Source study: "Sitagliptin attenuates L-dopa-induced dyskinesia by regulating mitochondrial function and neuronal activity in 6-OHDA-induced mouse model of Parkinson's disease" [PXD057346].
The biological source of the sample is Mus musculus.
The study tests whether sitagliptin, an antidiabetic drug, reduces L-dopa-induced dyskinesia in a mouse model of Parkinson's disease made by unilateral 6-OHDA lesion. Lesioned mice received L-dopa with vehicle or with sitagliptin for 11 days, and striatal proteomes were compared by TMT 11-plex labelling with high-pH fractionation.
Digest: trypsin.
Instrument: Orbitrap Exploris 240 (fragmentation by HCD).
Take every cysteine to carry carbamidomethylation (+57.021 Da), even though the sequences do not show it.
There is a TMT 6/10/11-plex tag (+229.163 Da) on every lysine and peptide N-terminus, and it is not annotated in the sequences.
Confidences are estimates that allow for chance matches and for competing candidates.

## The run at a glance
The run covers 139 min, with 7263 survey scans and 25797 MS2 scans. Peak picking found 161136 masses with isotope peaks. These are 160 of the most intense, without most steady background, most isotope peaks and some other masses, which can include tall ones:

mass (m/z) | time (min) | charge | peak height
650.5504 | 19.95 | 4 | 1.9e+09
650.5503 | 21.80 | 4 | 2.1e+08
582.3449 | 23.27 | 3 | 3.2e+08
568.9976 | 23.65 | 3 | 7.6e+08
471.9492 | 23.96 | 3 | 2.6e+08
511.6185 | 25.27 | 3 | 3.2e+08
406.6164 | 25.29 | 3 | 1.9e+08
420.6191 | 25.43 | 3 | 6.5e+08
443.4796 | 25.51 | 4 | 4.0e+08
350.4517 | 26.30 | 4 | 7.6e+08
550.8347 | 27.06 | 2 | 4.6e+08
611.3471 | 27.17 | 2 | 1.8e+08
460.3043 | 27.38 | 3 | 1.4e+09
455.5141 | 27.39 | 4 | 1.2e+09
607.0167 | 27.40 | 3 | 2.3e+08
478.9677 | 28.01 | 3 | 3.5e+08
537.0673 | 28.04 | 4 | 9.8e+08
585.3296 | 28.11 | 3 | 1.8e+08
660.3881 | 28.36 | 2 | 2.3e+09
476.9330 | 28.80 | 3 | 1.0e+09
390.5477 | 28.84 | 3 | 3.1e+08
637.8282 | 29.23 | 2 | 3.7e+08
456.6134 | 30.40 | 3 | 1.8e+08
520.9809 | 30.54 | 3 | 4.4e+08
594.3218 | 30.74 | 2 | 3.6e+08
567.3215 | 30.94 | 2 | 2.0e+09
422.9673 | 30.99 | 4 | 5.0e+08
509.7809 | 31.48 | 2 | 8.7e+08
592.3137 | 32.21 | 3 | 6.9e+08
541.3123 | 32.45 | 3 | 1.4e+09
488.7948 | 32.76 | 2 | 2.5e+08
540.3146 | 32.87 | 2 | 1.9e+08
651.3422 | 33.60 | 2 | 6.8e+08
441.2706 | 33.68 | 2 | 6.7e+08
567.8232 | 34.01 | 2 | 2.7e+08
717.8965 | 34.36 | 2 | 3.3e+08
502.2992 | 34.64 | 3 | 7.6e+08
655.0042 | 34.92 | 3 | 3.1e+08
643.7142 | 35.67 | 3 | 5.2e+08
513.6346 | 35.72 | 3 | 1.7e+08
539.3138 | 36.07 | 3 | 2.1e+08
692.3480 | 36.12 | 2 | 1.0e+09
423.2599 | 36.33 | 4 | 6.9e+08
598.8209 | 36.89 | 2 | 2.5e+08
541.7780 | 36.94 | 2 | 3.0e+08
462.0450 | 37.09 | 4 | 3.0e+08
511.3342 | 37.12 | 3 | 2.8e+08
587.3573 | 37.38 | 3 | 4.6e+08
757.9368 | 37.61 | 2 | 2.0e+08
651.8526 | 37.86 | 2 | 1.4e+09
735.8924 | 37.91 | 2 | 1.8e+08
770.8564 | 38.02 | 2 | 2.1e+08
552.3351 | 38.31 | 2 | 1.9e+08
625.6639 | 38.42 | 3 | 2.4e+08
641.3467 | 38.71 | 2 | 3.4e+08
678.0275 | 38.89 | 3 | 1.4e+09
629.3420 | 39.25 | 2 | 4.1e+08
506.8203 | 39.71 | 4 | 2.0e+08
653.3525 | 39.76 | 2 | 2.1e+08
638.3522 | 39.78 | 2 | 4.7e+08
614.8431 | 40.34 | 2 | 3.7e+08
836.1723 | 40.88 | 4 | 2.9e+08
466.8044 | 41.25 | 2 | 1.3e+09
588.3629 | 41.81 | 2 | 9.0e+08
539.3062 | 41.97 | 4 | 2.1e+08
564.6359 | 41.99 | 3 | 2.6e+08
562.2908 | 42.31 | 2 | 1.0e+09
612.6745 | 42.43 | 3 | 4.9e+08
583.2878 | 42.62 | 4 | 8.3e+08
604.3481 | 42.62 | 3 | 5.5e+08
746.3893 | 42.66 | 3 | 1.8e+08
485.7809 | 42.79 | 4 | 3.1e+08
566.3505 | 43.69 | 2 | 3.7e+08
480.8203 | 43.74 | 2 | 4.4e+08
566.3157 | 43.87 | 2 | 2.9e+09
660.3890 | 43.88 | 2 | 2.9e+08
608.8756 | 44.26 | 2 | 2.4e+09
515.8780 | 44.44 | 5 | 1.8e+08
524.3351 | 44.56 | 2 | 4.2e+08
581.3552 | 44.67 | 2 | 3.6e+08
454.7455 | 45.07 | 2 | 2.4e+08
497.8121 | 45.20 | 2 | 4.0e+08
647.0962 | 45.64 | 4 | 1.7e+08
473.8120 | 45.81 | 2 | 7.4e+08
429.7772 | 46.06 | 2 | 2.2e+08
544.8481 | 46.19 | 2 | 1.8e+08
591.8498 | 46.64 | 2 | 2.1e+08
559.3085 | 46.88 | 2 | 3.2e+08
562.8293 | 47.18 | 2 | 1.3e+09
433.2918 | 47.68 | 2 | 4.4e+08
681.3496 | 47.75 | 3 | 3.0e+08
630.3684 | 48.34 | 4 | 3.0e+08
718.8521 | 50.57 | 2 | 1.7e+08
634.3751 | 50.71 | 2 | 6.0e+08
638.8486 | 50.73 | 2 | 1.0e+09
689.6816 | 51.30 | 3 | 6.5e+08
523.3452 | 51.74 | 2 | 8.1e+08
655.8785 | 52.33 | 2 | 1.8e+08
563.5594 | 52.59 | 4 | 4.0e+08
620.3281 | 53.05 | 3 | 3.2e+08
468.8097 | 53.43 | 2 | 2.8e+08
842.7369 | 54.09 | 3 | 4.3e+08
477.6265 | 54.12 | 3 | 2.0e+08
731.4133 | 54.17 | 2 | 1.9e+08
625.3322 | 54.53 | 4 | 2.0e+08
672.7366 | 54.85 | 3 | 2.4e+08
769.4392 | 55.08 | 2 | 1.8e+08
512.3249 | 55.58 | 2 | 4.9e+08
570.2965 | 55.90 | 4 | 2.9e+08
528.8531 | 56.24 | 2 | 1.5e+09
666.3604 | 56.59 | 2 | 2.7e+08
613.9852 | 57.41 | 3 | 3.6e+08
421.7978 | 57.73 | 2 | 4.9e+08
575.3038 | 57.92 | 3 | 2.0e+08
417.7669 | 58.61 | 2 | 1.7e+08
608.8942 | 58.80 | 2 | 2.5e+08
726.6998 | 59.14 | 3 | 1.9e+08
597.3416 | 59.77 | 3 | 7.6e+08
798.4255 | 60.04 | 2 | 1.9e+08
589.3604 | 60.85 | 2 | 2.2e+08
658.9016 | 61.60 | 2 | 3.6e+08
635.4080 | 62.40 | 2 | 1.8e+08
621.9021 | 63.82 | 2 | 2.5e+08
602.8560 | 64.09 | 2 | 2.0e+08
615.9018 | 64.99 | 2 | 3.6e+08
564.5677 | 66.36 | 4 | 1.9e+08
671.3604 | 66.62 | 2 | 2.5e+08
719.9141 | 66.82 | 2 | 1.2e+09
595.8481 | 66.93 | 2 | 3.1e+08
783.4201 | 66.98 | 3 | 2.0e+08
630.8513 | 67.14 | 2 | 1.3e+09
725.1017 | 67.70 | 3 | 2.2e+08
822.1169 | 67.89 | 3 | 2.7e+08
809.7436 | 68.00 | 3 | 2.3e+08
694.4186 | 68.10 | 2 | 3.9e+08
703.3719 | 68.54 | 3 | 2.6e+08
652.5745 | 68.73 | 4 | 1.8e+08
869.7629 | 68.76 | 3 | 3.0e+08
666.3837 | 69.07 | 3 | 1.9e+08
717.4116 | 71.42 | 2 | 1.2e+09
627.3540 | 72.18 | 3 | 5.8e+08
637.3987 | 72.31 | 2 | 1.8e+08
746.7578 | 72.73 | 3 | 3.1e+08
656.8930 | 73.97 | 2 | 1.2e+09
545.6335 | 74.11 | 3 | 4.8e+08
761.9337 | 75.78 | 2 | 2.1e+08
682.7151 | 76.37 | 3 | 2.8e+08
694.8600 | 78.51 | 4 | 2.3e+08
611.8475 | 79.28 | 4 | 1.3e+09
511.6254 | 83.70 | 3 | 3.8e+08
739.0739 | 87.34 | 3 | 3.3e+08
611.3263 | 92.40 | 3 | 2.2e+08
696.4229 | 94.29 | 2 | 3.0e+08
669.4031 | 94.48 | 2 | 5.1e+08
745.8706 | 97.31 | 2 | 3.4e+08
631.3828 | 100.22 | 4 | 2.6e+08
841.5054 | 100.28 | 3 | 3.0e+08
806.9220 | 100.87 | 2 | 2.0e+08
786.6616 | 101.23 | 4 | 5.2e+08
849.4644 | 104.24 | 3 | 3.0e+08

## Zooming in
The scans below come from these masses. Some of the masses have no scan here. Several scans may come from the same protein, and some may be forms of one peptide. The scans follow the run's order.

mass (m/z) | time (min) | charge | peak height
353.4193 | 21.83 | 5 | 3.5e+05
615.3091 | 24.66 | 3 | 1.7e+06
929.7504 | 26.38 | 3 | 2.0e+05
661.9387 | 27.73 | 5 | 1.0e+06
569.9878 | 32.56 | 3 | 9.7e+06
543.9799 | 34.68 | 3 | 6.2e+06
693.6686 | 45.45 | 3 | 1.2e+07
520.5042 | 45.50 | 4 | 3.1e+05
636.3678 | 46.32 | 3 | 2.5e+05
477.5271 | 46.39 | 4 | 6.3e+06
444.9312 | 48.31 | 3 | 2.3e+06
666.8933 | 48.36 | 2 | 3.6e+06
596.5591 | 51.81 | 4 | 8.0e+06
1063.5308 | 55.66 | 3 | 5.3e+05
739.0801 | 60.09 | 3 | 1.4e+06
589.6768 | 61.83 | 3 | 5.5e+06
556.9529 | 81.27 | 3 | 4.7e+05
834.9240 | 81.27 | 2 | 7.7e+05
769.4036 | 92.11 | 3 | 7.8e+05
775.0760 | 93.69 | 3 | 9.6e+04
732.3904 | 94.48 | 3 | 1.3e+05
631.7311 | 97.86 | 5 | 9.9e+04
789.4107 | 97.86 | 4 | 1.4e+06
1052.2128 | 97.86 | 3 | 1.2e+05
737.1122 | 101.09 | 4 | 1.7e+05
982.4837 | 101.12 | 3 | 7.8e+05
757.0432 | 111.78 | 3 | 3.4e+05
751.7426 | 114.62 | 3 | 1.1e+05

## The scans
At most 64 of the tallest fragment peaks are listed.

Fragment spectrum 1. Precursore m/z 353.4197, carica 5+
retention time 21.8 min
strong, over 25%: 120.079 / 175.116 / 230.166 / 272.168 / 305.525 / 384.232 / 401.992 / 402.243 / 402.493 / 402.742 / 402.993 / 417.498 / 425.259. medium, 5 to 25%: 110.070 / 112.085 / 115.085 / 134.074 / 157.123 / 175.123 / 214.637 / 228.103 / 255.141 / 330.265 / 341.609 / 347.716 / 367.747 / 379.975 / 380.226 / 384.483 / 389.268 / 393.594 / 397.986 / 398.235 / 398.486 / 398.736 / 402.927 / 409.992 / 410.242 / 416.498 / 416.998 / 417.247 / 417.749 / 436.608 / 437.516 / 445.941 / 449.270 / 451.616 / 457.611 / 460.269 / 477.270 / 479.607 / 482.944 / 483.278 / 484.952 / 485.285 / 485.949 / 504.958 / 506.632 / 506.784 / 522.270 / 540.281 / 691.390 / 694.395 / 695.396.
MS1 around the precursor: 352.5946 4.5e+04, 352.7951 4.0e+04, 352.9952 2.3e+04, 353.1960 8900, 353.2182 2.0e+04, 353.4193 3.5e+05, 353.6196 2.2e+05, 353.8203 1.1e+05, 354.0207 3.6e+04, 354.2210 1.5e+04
Top hit: FKDKERPR (favoured, 65%)
Peaks accounted for: 175.116: y1; 272.168: y2; 214.637: y3²⁺; 305.525: y5³⁺; 367.747: b2²⁺; 425.259: b3²⁺; 402.927: b4³⁺; 445.941: b5³⁺; 255.141: y2-NH3; 540.281: y4-NH3; 449.270: y5-NH3²⁺; 506.784: y6-NH3²⁺; 112.085: imm. R-NH3; 120.079: imm. F; 230.166: whole tag

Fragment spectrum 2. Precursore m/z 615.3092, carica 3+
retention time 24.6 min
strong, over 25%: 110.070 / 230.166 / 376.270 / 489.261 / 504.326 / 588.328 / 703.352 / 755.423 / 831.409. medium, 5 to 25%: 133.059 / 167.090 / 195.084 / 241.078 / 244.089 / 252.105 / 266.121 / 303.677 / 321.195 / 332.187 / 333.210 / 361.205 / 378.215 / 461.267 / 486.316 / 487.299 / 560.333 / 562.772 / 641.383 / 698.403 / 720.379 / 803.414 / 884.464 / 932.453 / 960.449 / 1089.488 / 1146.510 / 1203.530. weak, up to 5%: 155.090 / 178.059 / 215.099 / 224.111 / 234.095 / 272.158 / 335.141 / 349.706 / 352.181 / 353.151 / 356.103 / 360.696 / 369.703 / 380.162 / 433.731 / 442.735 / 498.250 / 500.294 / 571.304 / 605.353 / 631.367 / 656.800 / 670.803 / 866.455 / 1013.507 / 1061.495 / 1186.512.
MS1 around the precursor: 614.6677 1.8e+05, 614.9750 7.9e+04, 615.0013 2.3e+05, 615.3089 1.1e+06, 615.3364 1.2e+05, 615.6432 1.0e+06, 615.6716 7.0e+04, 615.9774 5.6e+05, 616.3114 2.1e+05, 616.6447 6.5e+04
Top hit: MQVDQEEGGHQK (secure, 99%)
Peaks accounted for: 376.270: y1; 504.326: y2; 641.383: y3; 321.195: y3²⁺; 698.403: y4; 349.706: y4²⁺; 755.423: y5; 378.215: y5²⁺; 884.464: y6; 442.735: y6²⁺; 1013.507: y7; 361.205: b1; 489.261: b2; 588.328: b3; 703.352: b4; 831.409: b5; 960.449: b6; 1089.488: b7; 1146.510: b8; 1203.530: b9; 670.803: b10²⁺; 486.316: y2-H2O; 487.299: y2-NH3; 369.703: y5-NH3²⁺; 866.455: y6-H2O; 433.731: y6-H2O²⁺; 498.250: y7-H2O²⁺; 562.772: y8-NH3²⁺; 571.304: b3-NH3; 1186.512: b9-NH3; 333.210: a1; 461.267: a2; 560.333: a3; 803.414: a5; 932.453: a6; 1061.495: a7; 167.090: internal-GH-CO; 195.084: internal-GH; 215.099: internal-VD; 244.089: internal-DQ; 252.105: internal-GGH; 266.121: internal-HQ; 380.162: internal-GGHQ; 110.070: imm. H; 230.166: whole tag

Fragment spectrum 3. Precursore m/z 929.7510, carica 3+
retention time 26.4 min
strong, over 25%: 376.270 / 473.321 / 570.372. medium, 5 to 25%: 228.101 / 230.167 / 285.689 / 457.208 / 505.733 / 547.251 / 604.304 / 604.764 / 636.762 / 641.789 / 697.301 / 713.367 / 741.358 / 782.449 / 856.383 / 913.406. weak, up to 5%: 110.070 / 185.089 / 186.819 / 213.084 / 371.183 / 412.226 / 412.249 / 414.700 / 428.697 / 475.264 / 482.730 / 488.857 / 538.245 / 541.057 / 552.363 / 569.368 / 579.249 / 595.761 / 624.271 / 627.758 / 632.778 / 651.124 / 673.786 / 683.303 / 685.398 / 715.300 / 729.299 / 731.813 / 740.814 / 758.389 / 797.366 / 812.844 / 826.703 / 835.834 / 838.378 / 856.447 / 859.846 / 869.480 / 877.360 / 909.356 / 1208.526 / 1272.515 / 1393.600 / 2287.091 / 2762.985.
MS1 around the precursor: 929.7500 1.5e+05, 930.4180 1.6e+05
Top hit: TGSEHN[Deamidated]GPM[Oxidation]DGQSGSETSPDPPK (secure, 99%)
Peaks accounted for: 376.270: y1; 473.321: y2; 570.372: y3; 285.689: y3²⁺; 685.398: y4; 782.449: y5; 869.480: y6; 475.264: b3; 604.304: b4; 741.358: b5; 371.183: b5²⁺; 856.383: b6; 428.697: b6²⁺; 913.406: b7; 457.208: b7²⁺; 505.733: b8²⁺; 579.249: b9²⁺; 1272.515: b10; 636.762: b10²⁺; 729.299: b12²⁺; 909.356: b16²⁺; 552.363: y3-H2O; 838.378: b6-H2O; 1208.526: b10-CH4SO; 627.758: b10-H2O²⁺; 1393.600: b12-CH4SO; 835.834: b15-H2O²⁺; 713.367: a5; 185.089: internal-SP; 213.084: internal-PD; 110.070: imm. H; 230.167: whole tag

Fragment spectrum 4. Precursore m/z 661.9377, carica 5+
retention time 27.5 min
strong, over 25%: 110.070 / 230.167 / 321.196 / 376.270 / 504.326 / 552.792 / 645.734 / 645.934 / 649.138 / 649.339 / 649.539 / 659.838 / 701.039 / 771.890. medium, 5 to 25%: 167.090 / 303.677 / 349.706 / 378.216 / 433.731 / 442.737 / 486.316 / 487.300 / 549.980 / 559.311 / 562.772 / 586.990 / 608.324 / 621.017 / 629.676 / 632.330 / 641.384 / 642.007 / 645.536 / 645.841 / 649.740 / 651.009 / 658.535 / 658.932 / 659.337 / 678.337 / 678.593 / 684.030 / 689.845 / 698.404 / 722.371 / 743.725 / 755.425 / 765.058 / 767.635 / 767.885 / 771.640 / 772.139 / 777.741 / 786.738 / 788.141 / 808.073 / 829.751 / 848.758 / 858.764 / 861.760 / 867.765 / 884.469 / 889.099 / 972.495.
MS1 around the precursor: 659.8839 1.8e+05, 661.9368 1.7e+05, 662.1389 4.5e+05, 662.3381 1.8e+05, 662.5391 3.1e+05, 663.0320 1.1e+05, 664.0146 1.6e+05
Compared with scan 2, the neutral mass is about 1461.75 Da heavier. Shared peaks include that scan's y3, y3²⁺, y4, y4²⁺, y5, y5²⁺, y6 and y6²⁺.
Top hit: SEGKEDVDKM[Oxidation]QVDQEEGGHQK (secure, 99%)
Peaks accounted for: 376.270: y1; 504.326: y2; 641.384: y3; 321.196: y3²⁺; 698.404: y4; 349.706: y4²⁺; 755.425: y5; 378.216: y5²⁺; 884.469: y6; 442.737: y6²⁺; 678.337: y10²⁺; 552.792: b6²⁺; 659.838: b8²⁺; 559.311: b9³⁺; 608.324: b10³⁺; 651.009: b11³⁺; 684.030: b12³⁺; 722.371: b13³⁺; 765.058: b14³⁺; 808.073: b15³⁺; 889.099: b18³⁺; 486.316: y2-H2O; 487.300: y2-NH3; 433.731: y6-H2O²⁺; 562.772: y8-NH3²⁺; 649.138: prec-CH4SO⁵⁺; 658.535: prec-NH3⁵⁺; 110.070: imm. H; 230.167: whole tag; 649.339: prec-CH4SO⁵⁺ isotope; 649.539: prec-CH4SO⁵⁺ 2nd isotope; 649.740: prec-CH4SO⁵⁺ 3rd isotope

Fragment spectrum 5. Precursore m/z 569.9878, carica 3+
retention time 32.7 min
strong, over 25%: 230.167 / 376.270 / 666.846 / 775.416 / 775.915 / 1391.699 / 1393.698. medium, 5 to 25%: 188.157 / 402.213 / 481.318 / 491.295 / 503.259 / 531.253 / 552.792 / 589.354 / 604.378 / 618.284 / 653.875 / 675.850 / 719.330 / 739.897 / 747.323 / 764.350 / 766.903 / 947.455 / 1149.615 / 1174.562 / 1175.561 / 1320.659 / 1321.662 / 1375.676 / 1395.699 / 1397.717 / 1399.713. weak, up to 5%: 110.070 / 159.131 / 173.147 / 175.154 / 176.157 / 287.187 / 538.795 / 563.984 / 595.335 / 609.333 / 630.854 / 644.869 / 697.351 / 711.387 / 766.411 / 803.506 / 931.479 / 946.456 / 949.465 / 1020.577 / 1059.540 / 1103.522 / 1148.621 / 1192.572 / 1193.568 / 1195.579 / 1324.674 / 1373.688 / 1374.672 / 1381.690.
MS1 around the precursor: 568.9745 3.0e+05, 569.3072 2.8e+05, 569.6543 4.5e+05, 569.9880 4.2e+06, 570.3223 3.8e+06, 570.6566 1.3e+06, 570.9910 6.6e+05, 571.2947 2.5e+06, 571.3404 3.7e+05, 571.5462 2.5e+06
Top hit: GDESEKLDK (secure, 99%)
Peaks accounted for: 376.270: y1; 491.295: y2; 604.378: y3; 481.318: y4²⁺; 589.354: y6²⁺; 653.875: y7²⁺; 711.387: y8²⁺; 287.187: b1; 402.213: b2; 531.253: b3; 618.284: b4; 747.323: b5; 552.792: b6²⁺; 609.333: b7²⁺; 666.846: b8²⁺; 644.869: y7-H2O²⁺; 503.259: a3; 719.330: a5; 563.984: prec-H2O³⁺; 230.167: whole tag

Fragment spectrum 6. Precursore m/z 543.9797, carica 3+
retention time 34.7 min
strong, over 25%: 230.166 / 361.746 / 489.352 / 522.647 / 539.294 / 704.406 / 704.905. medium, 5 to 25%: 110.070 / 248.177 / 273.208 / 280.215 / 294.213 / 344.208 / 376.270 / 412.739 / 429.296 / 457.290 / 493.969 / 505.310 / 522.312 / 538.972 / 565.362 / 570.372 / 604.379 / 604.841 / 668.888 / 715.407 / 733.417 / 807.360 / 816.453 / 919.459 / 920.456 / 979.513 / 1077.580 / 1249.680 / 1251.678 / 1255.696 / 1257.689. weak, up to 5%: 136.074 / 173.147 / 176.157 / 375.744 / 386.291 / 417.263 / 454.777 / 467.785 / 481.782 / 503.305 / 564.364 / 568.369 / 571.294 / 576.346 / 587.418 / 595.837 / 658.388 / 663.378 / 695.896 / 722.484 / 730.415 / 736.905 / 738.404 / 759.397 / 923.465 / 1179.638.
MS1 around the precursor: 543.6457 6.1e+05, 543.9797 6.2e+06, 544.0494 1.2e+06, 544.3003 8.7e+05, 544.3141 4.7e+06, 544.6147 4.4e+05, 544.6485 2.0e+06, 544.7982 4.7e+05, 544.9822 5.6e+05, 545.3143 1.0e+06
Top hit: KYM[Oxidation]EDLK (probable, 90%)
Peaks accounted for: 376.270: y1; 489.352: y2; 604.379: y3; 733.417: y4; 587.418: b1; 294.213: b1²⁺; 375.744: b2²⁺; 571.294: b5²⁺; 715.407: y4-H2O; 816.453: y5-CH4SO; 979.513: y6-CH4SO; 1077.580: b5-CH4SO; 722.484: a2; 522.647: prec-CH4SO³⁺; 136.074: imm. Y; 230.166: whole tag

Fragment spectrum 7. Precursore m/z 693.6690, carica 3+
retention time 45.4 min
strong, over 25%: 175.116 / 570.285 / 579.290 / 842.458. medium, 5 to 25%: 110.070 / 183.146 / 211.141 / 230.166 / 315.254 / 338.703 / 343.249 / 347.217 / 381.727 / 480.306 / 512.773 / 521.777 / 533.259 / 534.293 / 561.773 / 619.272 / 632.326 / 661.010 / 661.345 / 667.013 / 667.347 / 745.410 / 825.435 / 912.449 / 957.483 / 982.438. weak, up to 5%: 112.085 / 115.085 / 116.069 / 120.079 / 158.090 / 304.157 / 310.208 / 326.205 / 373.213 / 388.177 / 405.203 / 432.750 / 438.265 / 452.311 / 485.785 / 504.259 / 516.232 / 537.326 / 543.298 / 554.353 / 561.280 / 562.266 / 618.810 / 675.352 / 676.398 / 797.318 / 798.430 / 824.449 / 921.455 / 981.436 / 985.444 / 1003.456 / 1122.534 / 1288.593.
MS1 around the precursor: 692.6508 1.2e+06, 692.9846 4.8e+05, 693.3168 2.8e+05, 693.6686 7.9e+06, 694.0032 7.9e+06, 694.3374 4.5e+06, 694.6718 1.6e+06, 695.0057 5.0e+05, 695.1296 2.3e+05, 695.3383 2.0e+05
Top hit: LHGRS[Phospho]FDDPIVQTER (secure, 98%)
Peaks accounted for: 175.116: y1; 304.157: y2; 405.203: y3; 533.259: y4; 632.326: y5; 745.410: y6; 842.458: y7; 957.483: y8; 343.249: b1; 480.306: b2; 537.326: b3; 347.217: b4²⁺; 619.272: b8²⁺; 158.090: y1-NH3; 388.177: y3-NH3; 516.232: y4-NH3; 824.449: y7-H2O; 825.435: y7-NH3; 1288.593: y11-H3PO4; 676.398: b4-NH3; 338.703: b4-NH3²⁺; 381.727: b5-H3PO4²⁺; 512.773: b7-H3PO4²⁺; 570.285: b8-H3PO4²⁺; 618.810: b9-H3PO4²⁺; 675.352: b10-H3PO4²⁺; 315.254: a1; 452.311: a2; 661.010: prec-H3PO4³⁺; 183.146: internal-PI-CO; 211.141: internal-PI; 310.208: internal-PIV; 438.265: internal-PIVQ; 110.070: imm. H; 112.085: imm. R-NH3; 120.079: imm. F; 230.166: whole tag; 661.345: prec-H3PO4³⁺ isotope

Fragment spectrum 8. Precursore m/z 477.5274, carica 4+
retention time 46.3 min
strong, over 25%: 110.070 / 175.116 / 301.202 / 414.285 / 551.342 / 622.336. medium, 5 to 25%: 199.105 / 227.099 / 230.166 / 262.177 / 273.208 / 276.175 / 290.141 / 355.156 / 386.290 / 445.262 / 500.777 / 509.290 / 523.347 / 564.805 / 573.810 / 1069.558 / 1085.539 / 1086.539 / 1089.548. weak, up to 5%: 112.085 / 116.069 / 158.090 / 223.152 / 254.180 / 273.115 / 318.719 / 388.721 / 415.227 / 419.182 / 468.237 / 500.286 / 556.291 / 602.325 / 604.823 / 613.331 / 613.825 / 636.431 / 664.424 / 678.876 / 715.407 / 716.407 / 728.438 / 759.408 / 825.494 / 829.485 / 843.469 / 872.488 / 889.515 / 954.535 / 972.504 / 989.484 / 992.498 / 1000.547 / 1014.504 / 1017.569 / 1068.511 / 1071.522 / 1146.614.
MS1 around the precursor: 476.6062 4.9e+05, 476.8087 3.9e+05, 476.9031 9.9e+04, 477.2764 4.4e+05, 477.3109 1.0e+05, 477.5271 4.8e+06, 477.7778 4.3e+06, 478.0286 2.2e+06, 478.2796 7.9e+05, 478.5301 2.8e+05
Top hit: AIHLPEQLKEDR (secure, 99%)
Peaks accounted for: 175.116: y1; 290.141: y2; 419.182: y3; 388.721: y4²⁺; 889.515: y5; 445.262: y5²⁺; 1017.569: y6; 509.290: y6²⁺; 1146.614: y7; 573.810: y7²⁺; 622.336: y8²⁺; 415.227: y8³⁺; 678.876: y9²⁺; 301.202: b1; 414.285: b2; 551.342: b3; 276.175: b3²⁺; 664.424: b4; 158.090: y1-NH3; 273.115: y2-NH3; 759.408: y4-NH3; 872.488: y5-NH3; 1000.547: y6-NH3; 500.286: y6-H2O²⁺; 500.777: y6-NH3²⁺; 564.805: y7-H2O²⁺; 613.331: y8-H2O²⁺; 613.825: y8-NH3²⁺; 273.208: a1; 386.290: a2; 523.347: a3; 636.431: a4; 199.105: internal-PE-CO; 227.099: internal-PE; 355.156: internal-PEQ; 468.237: internal-LPEQ; 602.325: internal-KED; 715.407: internal-LKED; 728.438: internal-EQLK; 825.494: internal-PEQLK; 954.535: internal-PEQLKE; 110.070: imm. H; 112.085: imm. R-NH3; 230.166: whole tag

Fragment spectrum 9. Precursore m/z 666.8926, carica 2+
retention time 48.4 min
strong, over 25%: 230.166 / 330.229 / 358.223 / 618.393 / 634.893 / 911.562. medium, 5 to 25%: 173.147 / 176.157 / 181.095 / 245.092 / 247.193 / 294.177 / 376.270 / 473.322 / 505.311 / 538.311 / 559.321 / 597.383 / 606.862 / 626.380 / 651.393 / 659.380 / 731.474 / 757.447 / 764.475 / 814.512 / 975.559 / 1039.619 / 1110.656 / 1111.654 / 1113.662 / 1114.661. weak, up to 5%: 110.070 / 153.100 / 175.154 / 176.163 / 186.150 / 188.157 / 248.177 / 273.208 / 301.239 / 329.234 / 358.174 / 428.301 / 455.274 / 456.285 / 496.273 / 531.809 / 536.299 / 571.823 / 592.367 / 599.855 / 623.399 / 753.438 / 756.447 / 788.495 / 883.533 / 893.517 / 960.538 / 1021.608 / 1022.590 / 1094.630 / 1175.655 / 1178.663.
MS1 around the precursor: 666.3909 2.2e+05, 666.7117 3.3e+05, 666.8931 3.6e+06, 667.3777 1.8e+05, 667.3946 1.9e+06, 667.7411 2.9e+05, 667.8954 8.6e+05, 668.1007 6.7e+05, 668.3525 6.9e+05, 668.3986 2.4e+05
Top hit: QPM[Oxidation]ILEK (secure, 99%)
Peaks accounted for: 376.270: y1; 505.311: y2; 618.393: y3; 731.474: y4; 975.559: y6; 358.223: b1; 455.274: b2; 814.512: y5-CH4SO; 911.562: y6-CH4SO; 538.311: b3-CH4SO; 651.393: b4-CH4SO; 764.475: b5-CH4SO; 893.517: b6-CH4SO; 330.229: a1; 634.893: prec-CH4SO²⁺; 358.174: internal-PM[Oxidation]I; 230.166: whole tag

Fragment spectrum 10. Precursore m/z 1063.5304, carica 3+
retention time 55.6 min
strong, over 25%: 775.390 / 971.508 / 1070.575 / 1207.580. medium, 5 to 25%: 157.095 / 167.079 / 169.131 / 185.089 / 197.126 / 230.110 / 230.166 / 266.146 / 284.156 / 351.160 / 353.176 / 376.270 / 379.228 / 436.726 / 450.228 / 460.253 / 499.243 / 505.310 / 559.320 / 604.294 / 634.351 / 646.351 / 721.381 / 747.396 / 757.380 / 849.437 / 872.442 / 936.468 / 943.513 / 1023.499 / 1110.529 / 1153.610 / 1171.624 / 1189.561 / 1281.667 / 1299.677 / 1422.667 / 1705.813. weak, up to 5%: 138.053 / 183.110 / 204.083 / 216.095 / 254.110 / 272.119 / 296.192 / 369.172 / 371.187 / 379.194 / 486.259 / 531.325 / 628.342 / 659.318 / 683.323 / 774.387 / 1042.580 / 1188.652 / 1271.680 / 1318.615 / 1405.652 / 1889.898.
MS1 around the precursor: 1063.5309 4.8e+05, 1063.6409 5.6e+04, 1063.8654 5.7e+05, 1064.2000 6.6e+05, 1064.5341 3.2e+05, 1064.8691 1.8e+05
Top hit: TEVSEPVVTQPSPSVSQPSSSQSEEK (secure, 99%)
Peaks accounted for: 376.270: y1; 505.310: y2; 634.351: y3; 721.381: y4; 849.437: y5; 936.468: y6; 1023.499: y7; 1110.529: y8; 1207.580: y9; 604.294: y9²⁺; 1422.667: y11; 1705.813: y14; 1889.898: y16; 460.253: b2; 559.320: b3; 646.351: b4; 775.390: b5; 872.442: b6; 971.508: b7; 1070.575: b8; 1171.624: b9; 1299.677: b10; 1189.561: y9-H2O; 1318.615: y10-NH3; 659.318: y10-H2O²⁺; 1405.652: y11-NH3; 628.342: b4-H2O; 757.380: b5-H2O; 1153.610: b9-H2O; 1281.667: b10-H2O; 531.325: a3; 747.396: a5; 943.513: a7; 1042.580: a8; 1271.680: a10; 157.095: internal-PS-CO; 167.079: internal-PS-H2O; 169.131: internal-PV-CO; 185.089: internal-PS; 197.126: internal-PV; 216.095: internal-SQ; 230.110: internal-TQ; 254.110: internal-SPS-H2O; 266.146: internal-PSV-H2O; 272.119: internal-SPS; 284.156: internal-PSV; 296.192: internal-PVV; 369.172: internal-PSPS; 371.187: internal-SPSV; 499.243: internal-PSVSQ; 230.166: whole tag

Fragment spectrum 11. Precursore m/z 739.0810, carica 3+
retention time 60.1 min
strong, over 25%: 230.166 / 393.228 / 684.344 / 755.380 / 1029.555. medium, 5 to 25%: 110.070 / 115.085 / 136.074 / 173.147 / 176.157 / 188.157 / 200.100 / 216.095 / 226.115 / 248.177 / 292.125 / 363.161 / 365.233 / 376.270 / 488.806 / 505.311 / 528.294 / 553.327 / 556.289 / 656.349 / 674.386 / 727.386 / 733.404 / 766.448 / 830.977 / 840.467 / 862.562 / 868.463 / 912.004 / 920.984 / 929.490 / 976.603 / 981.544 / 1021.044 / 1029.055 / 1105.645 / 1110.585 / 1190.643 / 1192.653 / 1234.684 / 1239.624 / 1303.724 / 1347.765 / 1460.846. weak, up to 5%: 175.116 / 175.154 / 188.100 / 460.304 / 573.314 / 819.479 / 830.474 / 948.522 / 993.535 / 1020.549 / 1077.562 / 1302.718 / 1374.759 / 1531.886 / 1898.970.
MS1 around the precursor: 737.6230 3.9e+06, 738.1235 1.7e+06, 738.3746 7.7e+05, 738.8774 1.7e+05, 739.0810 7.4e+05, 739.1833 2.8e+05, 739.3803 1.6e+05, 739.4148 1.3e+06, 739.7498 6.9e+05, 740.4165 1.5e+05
Top hit: YYQAILEENKEK (secure, 99%)
Peaks accounted for: 376.270: y1; 505.311: y2; 862.562: y3; 976.603: y4; 488.806: y4²⁺; 1105.645: y5; 553.327: y5²⁺; 1234.684: y6; 1347.765: y7; 674.386: y7²⁺; 1460.846: y8; 1531.886: y9; 766.448: y9²⁺; 830.474: y10²⁺; 912.004: y11²⁺; 393.228: b1; 556.289: b2; 684.344: b3; 755.380: b4; 868.463: b5; 981.544: b6; 1110.585: b7; 1239.624: b8; 365.233: a1; 528.294: a2; 656.349: a3; 727.386: a4; 840.467: a5; 733.404: prec-NH3³⁺; 200.100: internal-QA; 292.125: internal-YQ; 363.161: internal-YQA; 136.074: imm. Y; 230.166: whole tag; 830.977: y10²⁺ isotope

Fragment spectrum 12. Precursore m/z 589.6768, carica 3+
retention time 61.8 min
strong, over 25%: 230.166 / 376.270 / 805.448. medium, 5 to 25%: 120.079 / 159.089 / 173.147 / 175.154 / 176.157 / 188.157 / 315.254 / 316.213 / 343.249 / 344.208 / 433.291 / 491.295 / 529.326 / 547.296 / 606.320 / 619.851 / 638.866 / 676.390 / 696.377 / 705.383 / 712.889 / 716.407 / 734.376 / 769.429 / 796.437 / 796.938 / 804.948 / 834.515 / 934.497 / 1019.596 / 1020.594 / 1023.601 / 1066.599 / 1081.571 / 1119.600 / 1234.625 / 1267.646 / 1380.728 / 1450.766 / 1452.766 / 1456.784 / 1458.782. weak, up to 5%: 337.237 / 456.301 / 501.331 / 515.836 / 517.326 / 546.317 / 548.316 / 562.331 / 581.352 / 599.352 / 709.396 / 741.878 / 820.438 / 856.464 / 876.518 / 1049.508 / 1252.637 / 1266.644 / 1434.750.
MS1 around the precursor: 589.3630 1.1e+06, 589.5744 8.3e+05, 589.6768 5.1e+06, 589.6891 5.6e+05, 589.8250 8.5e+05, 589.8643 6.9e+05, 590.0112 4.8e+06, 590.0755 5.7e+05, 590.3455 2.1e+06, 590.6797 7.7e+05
Top hit: LWFKQDDK (secure, 99%)
Peaks accounted for: 376.270: y1; 491.295: y2; 606.320: y3; 734.376: y4; 546.317: y5²⁺; 619.851: y6²⁺; 712.889: y7²⁺; 343.249: b1; 529.326: b2; 676.390: b3; 517.326: b4²⁺; 581.352: b5²⁺; 638.866: b6²⁺; 696.377: b7²⁺; 315.254: a1; 501.331: a2; 120.079: imm. F; 159.089: imm. W; 230.166: whole tag

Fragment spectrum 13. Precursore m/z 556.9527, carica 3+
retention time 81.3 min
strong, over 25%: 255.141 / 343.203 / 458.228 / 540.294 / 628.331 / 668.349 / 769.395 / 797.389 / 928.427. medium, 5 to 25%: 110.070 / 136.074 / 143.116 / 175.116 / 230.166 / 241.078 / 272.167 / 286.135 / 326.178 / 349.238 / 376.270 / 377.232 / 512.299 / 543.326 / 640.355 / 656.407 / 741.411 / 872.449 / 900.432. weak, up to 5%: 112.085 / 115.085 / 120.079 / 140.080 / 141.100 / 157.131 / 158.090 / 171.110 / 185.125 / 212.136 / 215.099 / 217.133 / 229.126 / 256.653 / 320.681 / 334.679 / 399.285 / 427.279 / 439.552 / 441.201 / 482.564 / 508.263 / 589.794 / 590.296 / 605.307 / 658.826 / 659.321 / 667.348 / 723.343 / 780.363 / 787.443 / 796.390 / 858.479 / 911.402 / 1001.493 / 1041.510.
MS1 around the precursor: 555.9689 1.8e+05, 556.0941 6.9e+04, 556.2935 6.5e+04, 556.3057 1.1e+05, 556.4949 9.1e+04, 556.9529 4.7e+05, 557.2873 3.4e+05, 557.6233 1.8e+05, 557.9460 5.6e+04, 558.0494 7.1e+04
Top hit: FYQEMLAVDAPR (secure, 99%)
Peaks accounted for: 175.116: y1; 272.167: y2; 343.203: y3; 458.228: y4; 628.331: y6; 741.411: y7; 872.449: y8; 1001.493: y9; 377.232: b1; 540.294: b2; 668.349: b3; 797.389: b4; 928.427: b5; 1041.510: b6; 158.090: y1-NH3; 255.141: y2-NH3; 326.178: y3-NH3; 441.201: y4-NH3; 780.363: b4-NH3; 911.402: b5-NH3; 349.238: a1; 512.299: a2; 640.355: a3; 769.395: a4; 900.432: a5; 143.116: internal-AV-CO; 157.131: internal-LA-CO; 171.110: internal-AV; 185.125: internal-LA; 215.099: internal-VD; 286.135: internal-AVD; 112.085: imm. R-NH3; 120.079: imm. F; 136.074: imm. Y; 230.166: whole tag

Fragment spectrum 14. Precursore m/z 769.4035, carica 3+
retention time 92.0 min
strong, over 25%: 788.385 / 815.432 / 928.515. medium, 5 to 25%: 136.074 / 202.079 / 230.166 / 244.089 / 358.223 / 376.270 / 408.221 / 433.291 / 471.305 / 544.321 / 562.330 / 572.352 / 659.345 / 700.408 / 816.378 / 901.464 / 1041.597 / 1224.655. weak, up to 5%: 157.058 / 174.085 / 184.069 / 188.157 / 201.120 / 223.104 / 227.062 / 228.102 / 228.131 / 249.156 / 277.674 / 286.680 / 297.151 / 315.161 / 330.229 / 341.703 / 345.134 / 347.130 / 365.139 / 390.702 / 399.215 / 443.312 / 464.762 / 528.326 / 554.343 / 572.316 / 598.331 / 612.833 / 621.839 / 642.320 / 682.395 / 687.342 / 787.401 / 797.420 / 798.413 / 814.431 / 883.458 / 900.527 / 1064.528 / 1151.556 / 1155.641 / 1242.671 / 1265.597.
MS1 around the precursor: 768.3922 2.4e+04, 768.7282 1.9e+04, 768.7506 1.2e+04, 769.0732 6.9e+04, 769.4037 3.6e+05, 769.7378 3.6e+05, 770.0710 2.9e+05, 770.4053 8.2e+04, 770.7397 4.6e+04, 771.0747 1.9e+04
Top hit: QLTQDLLNSYIEN[Ammonia-loss]EGK (favoured, 75%)
Peaks accounted for: 376.270: y1; 433.291: y2; 562.330: y3; 659.345: y4; 788.385: y5; 901.464: y6; 1064.528: y7; 1151.556: y8; 1265.597: y9; 358.223: b1; 471.305: b2; 572.352: b3; 700.408: b4; 815.432: b5; 928.515: b6; 1041.597: b7; 1155.641: b8; 1242.671: b9; 544.321: y3-H2O; 642.320: y4-NH3; 883.458: y6-H2O; 554.343: b3-H2O; 682.395: b4-H2O; 797.420: b5-H2O; 798.413: b5-NH3; 1224.655: b9-H2O; 330.229: a1; 443.312: a2; 174.085: internal-NS-CO; 184.069: internal-NS-H2O; 202.079: internal-NS; 227.062: internal-EN[Ammonia-loss]; 228.131: internal-LN; 244.089: internal-QD; 297.151: internal-LNS-H2O; 315.161: internal-LNS; 345.134: internal-TQD; 347.130: internal-NSY-H2O; 365.139: internal-NSY; 136.074: imm. Y; 230.166: whole tag

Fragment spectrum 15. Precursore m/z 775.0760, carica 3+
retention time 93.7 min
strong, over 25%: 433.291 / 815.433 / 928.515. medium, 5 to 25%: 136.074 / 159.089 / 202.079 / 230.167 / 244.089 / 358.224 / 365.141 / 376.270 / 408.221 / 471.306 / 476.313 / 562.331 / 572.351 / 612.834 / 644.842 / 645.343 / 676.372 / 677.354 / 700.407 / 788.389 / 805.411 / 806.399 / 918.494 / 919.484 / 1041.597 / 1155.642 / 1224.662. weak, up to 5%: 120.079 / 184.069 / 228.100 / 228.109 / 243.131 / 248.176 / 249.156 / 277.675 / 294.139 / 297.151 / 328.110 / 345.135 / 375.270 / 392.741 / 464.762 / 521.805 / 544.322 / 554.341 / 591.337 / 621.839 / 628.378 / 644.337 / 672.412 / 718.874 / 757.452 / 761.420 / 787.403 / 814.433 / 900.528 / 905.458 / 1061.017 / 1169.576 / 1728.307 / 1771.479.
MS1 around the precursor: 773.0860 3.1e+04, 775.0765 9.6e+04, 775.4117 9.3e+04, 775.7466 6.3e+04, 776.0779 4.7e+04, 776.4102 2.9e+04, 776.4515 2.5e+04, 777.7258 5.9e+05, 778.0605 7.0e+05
Top hit: QLTQDLLNSYIENEGK (secure, 99%)
Peaks accounted for: 376.270: y1; 433.291: y2; 562.331: y3; 676.372: y4; 805.411: y5; 918.494: y6; 358.224: b1; 471.306: b2; 572.351: b3; 700.407: b4; 815.433: b5; 928.515: b6; 1041.597: b7; 1155.642: b8; 544.322: y3-H2O; 787.403: y5-H2O; 788.389: y5-NH3; 554.341: b3-H2O; 1224.662: b9-H2O; 672.412: a4; 184.069: internal-NS-H2O; 202.079: internal-NS; 243.131: internal-IE; 244.089: internal-QD; 345.135: internal-TQD; 365.141: internal-NSY; 136.074: imm. Y; 230.167: whole tag

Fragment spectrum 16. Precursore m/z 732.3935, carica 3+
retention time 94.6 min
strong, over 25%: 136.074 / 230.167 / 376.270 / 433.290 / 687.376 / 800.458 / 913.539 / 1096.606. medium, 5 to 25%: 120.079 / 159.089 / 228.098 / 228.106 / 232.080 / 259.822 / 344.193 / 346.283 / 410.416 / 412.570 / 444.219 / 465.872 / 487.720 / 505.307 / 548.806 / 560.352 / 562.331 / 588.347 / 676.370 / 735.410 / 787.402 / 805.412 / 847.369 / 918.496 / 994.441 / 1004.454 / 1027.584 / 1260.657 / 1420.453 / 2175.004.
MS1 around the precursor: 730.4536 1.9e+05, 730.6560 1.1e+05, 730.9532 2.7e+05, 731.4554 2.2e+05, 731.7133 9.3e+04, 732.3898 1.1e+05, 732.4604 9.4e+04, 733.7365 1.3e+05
Compared with scan 15, this peptide measures about 128.05 Da lighter. Recurring here: scan 15's y1, y2, y3, y4, y5 and y6. Moved by the same mass: scan 15's b5 to 687.376 (b4 here), b6 to 800.458 (b5 here), b7 to 913.539 (b6 here), b8 to 1027.584 (b7 here).
Top hit: LTQDLLNSYIENEGK (secure, 99%)
Peaks accounted for: 376.270: y1; 433.290: y2; 562.331: y3; 676.370: y4; 805.412: y5; 918.496: y6; 687.376: b4; 800.458: b5; 913.539: b6; 1027.584: b7; 787.402: y5-H2O; 1096.606: b8-H2O; 1260.657: b9-NH3; 136.074: imm. Y; 230.167: whole tag

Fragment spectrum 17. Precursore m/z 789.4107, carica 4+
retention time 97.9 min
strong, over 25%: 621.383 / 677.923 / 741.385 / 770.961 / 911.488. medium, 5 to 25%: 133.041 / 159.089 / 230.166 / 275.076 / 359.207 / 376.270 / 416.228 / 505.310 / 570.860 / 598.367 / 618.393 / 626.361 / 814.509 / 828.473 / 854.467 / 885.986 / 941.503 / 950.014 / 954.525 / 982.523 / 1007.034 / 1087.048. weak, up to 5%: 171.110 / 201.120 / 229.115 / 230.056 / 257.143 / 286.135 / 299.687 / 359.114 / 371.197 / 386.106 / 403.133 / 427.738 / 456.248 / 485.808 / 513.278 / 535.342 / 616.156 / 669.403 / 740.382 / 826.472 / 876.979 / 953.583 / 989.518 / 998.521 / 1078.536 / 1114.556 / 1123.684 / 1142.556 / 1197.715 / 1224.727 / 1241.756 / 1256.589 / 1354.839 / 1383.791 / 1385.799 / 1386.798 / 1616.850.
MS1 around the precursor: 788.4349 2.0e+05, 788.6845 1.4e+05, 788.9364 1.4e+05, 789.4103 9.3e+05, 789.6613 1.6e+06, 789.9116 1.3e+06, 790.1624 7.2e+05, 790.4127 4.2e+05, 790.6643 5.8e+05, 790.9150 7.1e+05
Top hit: EGPIDLGACNQDDWITAVRPVIEK (secure, 99%)
Peaks accounted for: 376.270: y1; 505.310: y2; 618.393: y3; 814.509: y5; 485.808: y6²⁺; 535.342: y7²⁺; 570.860: y8²⁺; 1241.756: y9; 621.383: y9²⁺; 1354.839: y10; 677.923: y10²⁺; 770.961: y11²⁺; 828.473: y12²⁺; 885.986: y13²⁺; 950.014: y14²⁺; 1007.034: y15²⁺; 1087.048: y16²⁺; 359.207: b1; 416.228: b2; 513.278: b3; 626.361: b4; 741.385: b5; 854.467: b6; 911.488: b7; 982.523: b8; 1142.556: b9; 1256.589: b10; 953.583: y6-NH3; 1123.684: y8-NH3; 1224.727: y9-NH3; 669.403: y10-NH3²⁺; 876.979: y13-H2O²⁺; 941.503: y14-NH3²⁺; 998.521: y15-NH3²⁺; 1078.536: y16-NH3²⁺; 598.367: a4; 826.472: a6; 954.525: a8; 1114.556: a9; 171.110: internal-LG; 201.120: internal-ID-CO; 229.115: internal-ID; 275.076: internal-CN; 286.135: internal-DLG; 359.114: internal-QDD; 403.133: internal-CNQ; 133.041: imm. C(cam); 159.089: imm. W; 230.166: whole tag

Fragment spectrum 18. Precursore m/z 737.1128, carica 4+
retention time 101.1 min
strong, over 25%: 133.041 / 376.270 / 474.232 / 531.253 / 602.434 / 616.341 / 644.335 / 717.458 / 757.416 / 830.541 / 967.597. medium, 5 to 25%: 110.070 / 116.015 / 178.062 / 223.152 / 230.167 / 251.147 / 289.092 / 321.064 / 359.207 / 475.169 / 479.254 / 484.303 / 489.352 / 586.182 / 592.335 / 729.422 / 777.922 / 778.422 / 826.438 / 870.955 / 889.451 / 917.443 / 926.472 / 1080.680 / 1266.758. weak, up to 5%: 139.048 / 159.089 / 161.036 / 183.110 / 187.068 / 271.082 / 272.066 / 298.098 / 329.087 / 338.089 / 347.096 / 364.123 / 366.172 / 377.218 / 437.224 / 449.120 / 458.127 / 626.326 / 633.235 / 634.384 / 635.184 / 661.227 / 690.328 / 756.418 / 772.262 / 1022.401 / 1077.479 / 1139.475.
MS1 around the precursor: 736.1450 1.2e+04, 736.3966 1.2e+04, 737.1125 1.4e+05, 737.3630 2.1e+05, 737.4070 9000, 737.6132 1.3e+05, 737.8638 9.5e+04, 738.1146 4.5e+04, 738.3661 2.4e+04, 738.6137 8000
Top hit: EDGILCCQGECQWLHLDLIK (secure, 99%)
Peaks accounted for: 376.270: y1; 489.352: y2; 602.434: y3; 717.458: y4; 830.541: y5; 967.597: y6; 484.303: y6²⁺; 1080.680: y7; 1266.758: y8; 777.922: y10²⁺; 870.955: y12²⁺; 359.207: b1; 474.232: b2; 531.253: b3; 644.335: b4; 757.416: b5; 917.443: b6; 1077.479: b7; 926.472: y13-NH3²⁺; 626.326: b4-H2O; 616.341: a4; 729.422: a5; 889.451: a6; 187.068: internal-GE; 223.152: internal-LH-CO; 251.147: internal-LH; 289.092: internal-CQ; 321.064: internal-CC; 329.087: internal-GEC-H2O; 347.096: internal-GEC; 366.172: internal-HLD; 437.224: internal-WLH; 449.120: internal-CCQ; 475.169: internal-CQW; 479.254: internal-LHLD; 110.070: imm. H; 133.041: imm. C(cam); 159.089: imm. W; 230.167: whole tag; 778.422: y10²⁺ isotope

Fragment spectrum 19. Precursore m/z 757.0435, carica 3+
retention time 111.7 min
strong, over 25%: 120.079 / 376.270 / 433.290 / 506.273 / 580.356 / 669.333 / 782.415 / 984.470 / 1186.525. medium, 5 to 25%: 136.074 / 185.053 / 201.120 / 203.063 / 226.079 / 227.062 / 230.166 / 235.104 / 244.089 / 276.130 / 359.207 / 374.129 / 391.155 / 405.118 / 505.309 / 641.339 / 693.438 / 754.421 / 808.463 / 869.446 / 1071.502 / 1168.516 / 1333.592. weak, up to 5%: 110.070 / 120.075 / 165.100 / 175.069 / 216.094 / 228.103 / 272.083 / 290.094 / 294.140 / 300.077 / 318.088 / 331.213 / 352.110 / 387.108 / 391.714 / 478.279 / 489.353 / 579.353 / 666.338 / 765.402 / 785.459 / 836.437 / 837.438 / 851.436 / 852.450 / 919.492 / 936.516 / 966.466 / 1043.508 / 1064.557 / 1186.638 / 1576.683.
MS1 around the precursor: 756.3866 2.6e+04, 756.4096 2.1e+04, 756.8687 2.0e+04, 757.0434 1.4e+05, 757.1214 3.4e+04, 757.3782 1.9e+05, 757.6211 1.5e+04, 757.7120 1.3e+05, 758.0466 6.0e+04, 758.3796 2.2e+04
Top hit: EFYLSDSDFQDIFGK (secure, 99%)
Peaks accounted for: 376.270: y1; 433.290: y2; 580.356: y3; 693.438: y4; 808.463: y5; 936.516: y6; 359.207: b1; 506.273: b2; 669.333: b3; 782.415: b4; 869.446: b5; 984.470: b6; 1071.502: b7; 1186.525: b8; 1333.592: b9; 1576.683: b11; 919.492: y6-NH3; 851.436: b5-H2O; 966.466: b6-H2O; 1168.516: b8-H2O; 331.213: a1; 478.279: a2; 641.339: a3; 754.421: a4; 1043.508: a7; 175.069: internal-SD-CO; 185.053: internal-SD-H2O; 201.120: internal-LS; 203.063: internal-SD; 216.094: internal-QD-CO; 244.089: internal-QD; 272.083: internal-SDS-H2O; 276.130: internal-FQ; 290.094: internal-SDS; 300.077: internal-DSD-H2O; 318.088: internal-DSD; 391.155: internal-DFQ; 405.118: internal-SDSD; 120.079: imm. F; 136.074: imm. Y; 230.166: whole tag

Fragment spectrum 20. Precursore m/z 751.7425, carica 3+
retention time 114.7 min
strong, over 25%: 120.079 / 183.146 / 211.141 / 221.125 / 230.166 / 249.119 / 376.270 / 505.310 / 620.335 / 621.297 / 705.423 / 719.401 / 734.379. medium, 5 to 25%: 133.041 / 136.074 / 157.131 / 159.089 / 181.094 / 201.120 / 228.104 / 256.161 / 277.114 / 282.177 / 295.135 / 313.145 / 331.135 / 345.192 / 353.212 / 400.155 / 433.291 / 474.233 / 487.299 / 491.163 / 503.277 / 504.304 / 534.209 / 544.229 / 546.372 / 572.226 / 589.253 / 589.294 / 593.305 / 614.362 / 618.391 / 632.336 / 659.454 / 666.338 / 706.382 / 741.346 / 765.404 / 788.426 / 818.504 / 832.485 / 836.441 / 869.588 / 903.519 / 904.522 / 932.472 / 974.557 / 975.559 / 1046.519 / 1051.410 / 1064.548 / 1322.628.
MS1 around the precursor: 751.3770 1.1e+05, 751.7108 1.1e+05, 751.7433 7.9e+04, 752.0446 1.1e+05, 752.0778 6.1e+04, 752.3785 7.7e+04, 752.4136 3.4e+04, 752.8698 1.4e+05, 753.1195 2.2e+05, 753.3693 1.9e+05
Top hit: N[Deamidated]EFIPTNFEILSLEK (secure, 99%)
Peaks accounted for: 376.270: y1; 505.310: y2; 618.391: y3; 705.423: y4; 353.212: y4²⁺; 818.504: y5; 345.192: b1; 474.233: b2; 621.297: b3; 734.379: b4; 932.472: b6; 1046.519: b7; 1322.628: b9; 487.299: y2-H2O; 593.305: a3; 706.382: a4; 183.146: internal-IP-CO; 201.120: internal-LS; 211.141: internal-IP; 249.119: internal-EF-CO; 277.114: internal-EF; 295.135: internal-PTN-H2O; 313.145: internal-PTN; 503.277: internal-FEIL; 589.253: internal-PTNFE; 120.079: imm. F; 230.166: whole tag

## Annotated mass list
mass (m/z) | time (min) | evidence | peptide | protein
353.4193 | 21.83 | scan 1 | FKDKERPR (uncertain) | Ide, if the peptide is right
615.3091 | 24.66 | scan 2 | MQVDQEEGGHQK | Hspa4l
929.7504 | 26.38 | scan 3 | TGSEHN[Deamidated]GPM[Oxidation]DGQSGSETSPDPPK | Hspa4l
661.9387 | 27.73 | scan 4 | SEGKEDVDKM[Oxidation]QVDQEEGGHQK | Hspa4l
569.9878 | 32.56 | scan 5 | GDESEKLDK | Acap2
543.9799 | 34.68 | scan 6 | KYM[Oxidation]EDLK | Pgm2l1
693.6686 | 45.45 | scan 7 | LHGRS[Phospho]FDDPIVQTER | Hspa4l
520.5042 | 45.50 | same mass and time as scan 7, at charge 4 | LHGRS[Phospho]FDDPIVQTER | Hspa4l
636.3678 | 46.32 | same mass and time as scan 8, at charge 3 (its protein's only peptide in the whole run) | AIHLPEQLKEDR | Tex10 (rests on one peptide)
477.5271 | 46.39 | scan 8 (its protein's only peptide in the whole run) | AIHLPEQLKEDR | Tex10 (rests on one peptide)
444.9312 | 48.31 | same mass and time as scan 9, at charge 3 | QPM[Oxidation]ILEK | Tufm
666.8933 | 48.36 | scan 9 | QPM[Oxidation]ILEK | Tufm
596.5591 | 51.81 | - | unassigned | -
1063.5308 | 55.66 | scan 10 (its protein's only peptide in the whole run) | TEVSEPVVTQPSPSVSQPSSSQSEEK | Zfand5 (rests on one peptide)
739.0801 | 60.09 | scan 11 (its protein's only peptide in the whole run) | YYQAILEENKEK | Ttll12 (rests on one peptide)
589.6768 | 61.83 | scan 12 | LWFKQDDK | Ide
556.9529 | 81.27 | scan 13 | FYQEMLAVDAPR | Ide
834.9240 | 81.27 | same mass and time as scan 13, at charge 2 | FYQEMLAVDAPR | Ide
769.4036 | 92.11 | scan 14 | QLTQDLLNSYIEN[Ammonia-loss]EGK (uncertain) | Hspa4l, if the peptide is right
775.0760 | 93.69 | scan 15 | QLTQDLLNSYIENEGK | Hspa4l
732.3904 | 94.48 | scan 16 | LTQDLLNSYIENEGK | Hspa4l
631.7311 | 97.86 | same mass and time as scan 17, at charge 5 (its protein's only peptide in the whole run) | EGPIDLGACNQDDWITAVRPVIEK | Uchl5 (rests on one peptide)
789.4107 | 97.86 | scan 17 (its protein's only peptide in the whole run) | EGPIDLGACNQDDWITAVRPVIEK | Uchl5 (rests on one peptide)
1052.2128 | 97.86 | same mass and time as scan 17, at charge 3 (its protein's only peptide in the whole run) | EGPIDLGACNQDDWITAVRPVIEK | Uchl5 (rests on one peptide)
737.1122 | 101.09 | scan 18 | EDGILCCQGECQWLHLDLIK | Srm
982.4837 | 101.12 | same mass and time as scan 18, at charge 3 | EDGILCCQGECQWLHLDLIK | Srm
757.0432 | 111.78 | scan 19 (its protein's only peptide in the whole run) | EFYLSDSDFQDIFGK | Vill (rests on one peptide)
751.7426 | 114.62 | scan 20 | N[Deamidated]EFIPTNFEILSLEK | Ide

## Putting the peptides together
- Scans 2, 3, 4, 7, 15 and 16: 6 peptides of Heat shock 70 kDa protein 4L (Hspa4l, P48722). These scans cover residues 70-84, 519-539, 591-606 and 802-824 of its 838 residues. Scan 14 may belong here too.
- Scans 12, 13 and 20: 3 peptides of Insulin-degrading enzyme (Ide, Q9JHR7). These scans cover residues 528-542, 559-566 and 939-950 of its 1019 residues. Scan 1 may belong here too.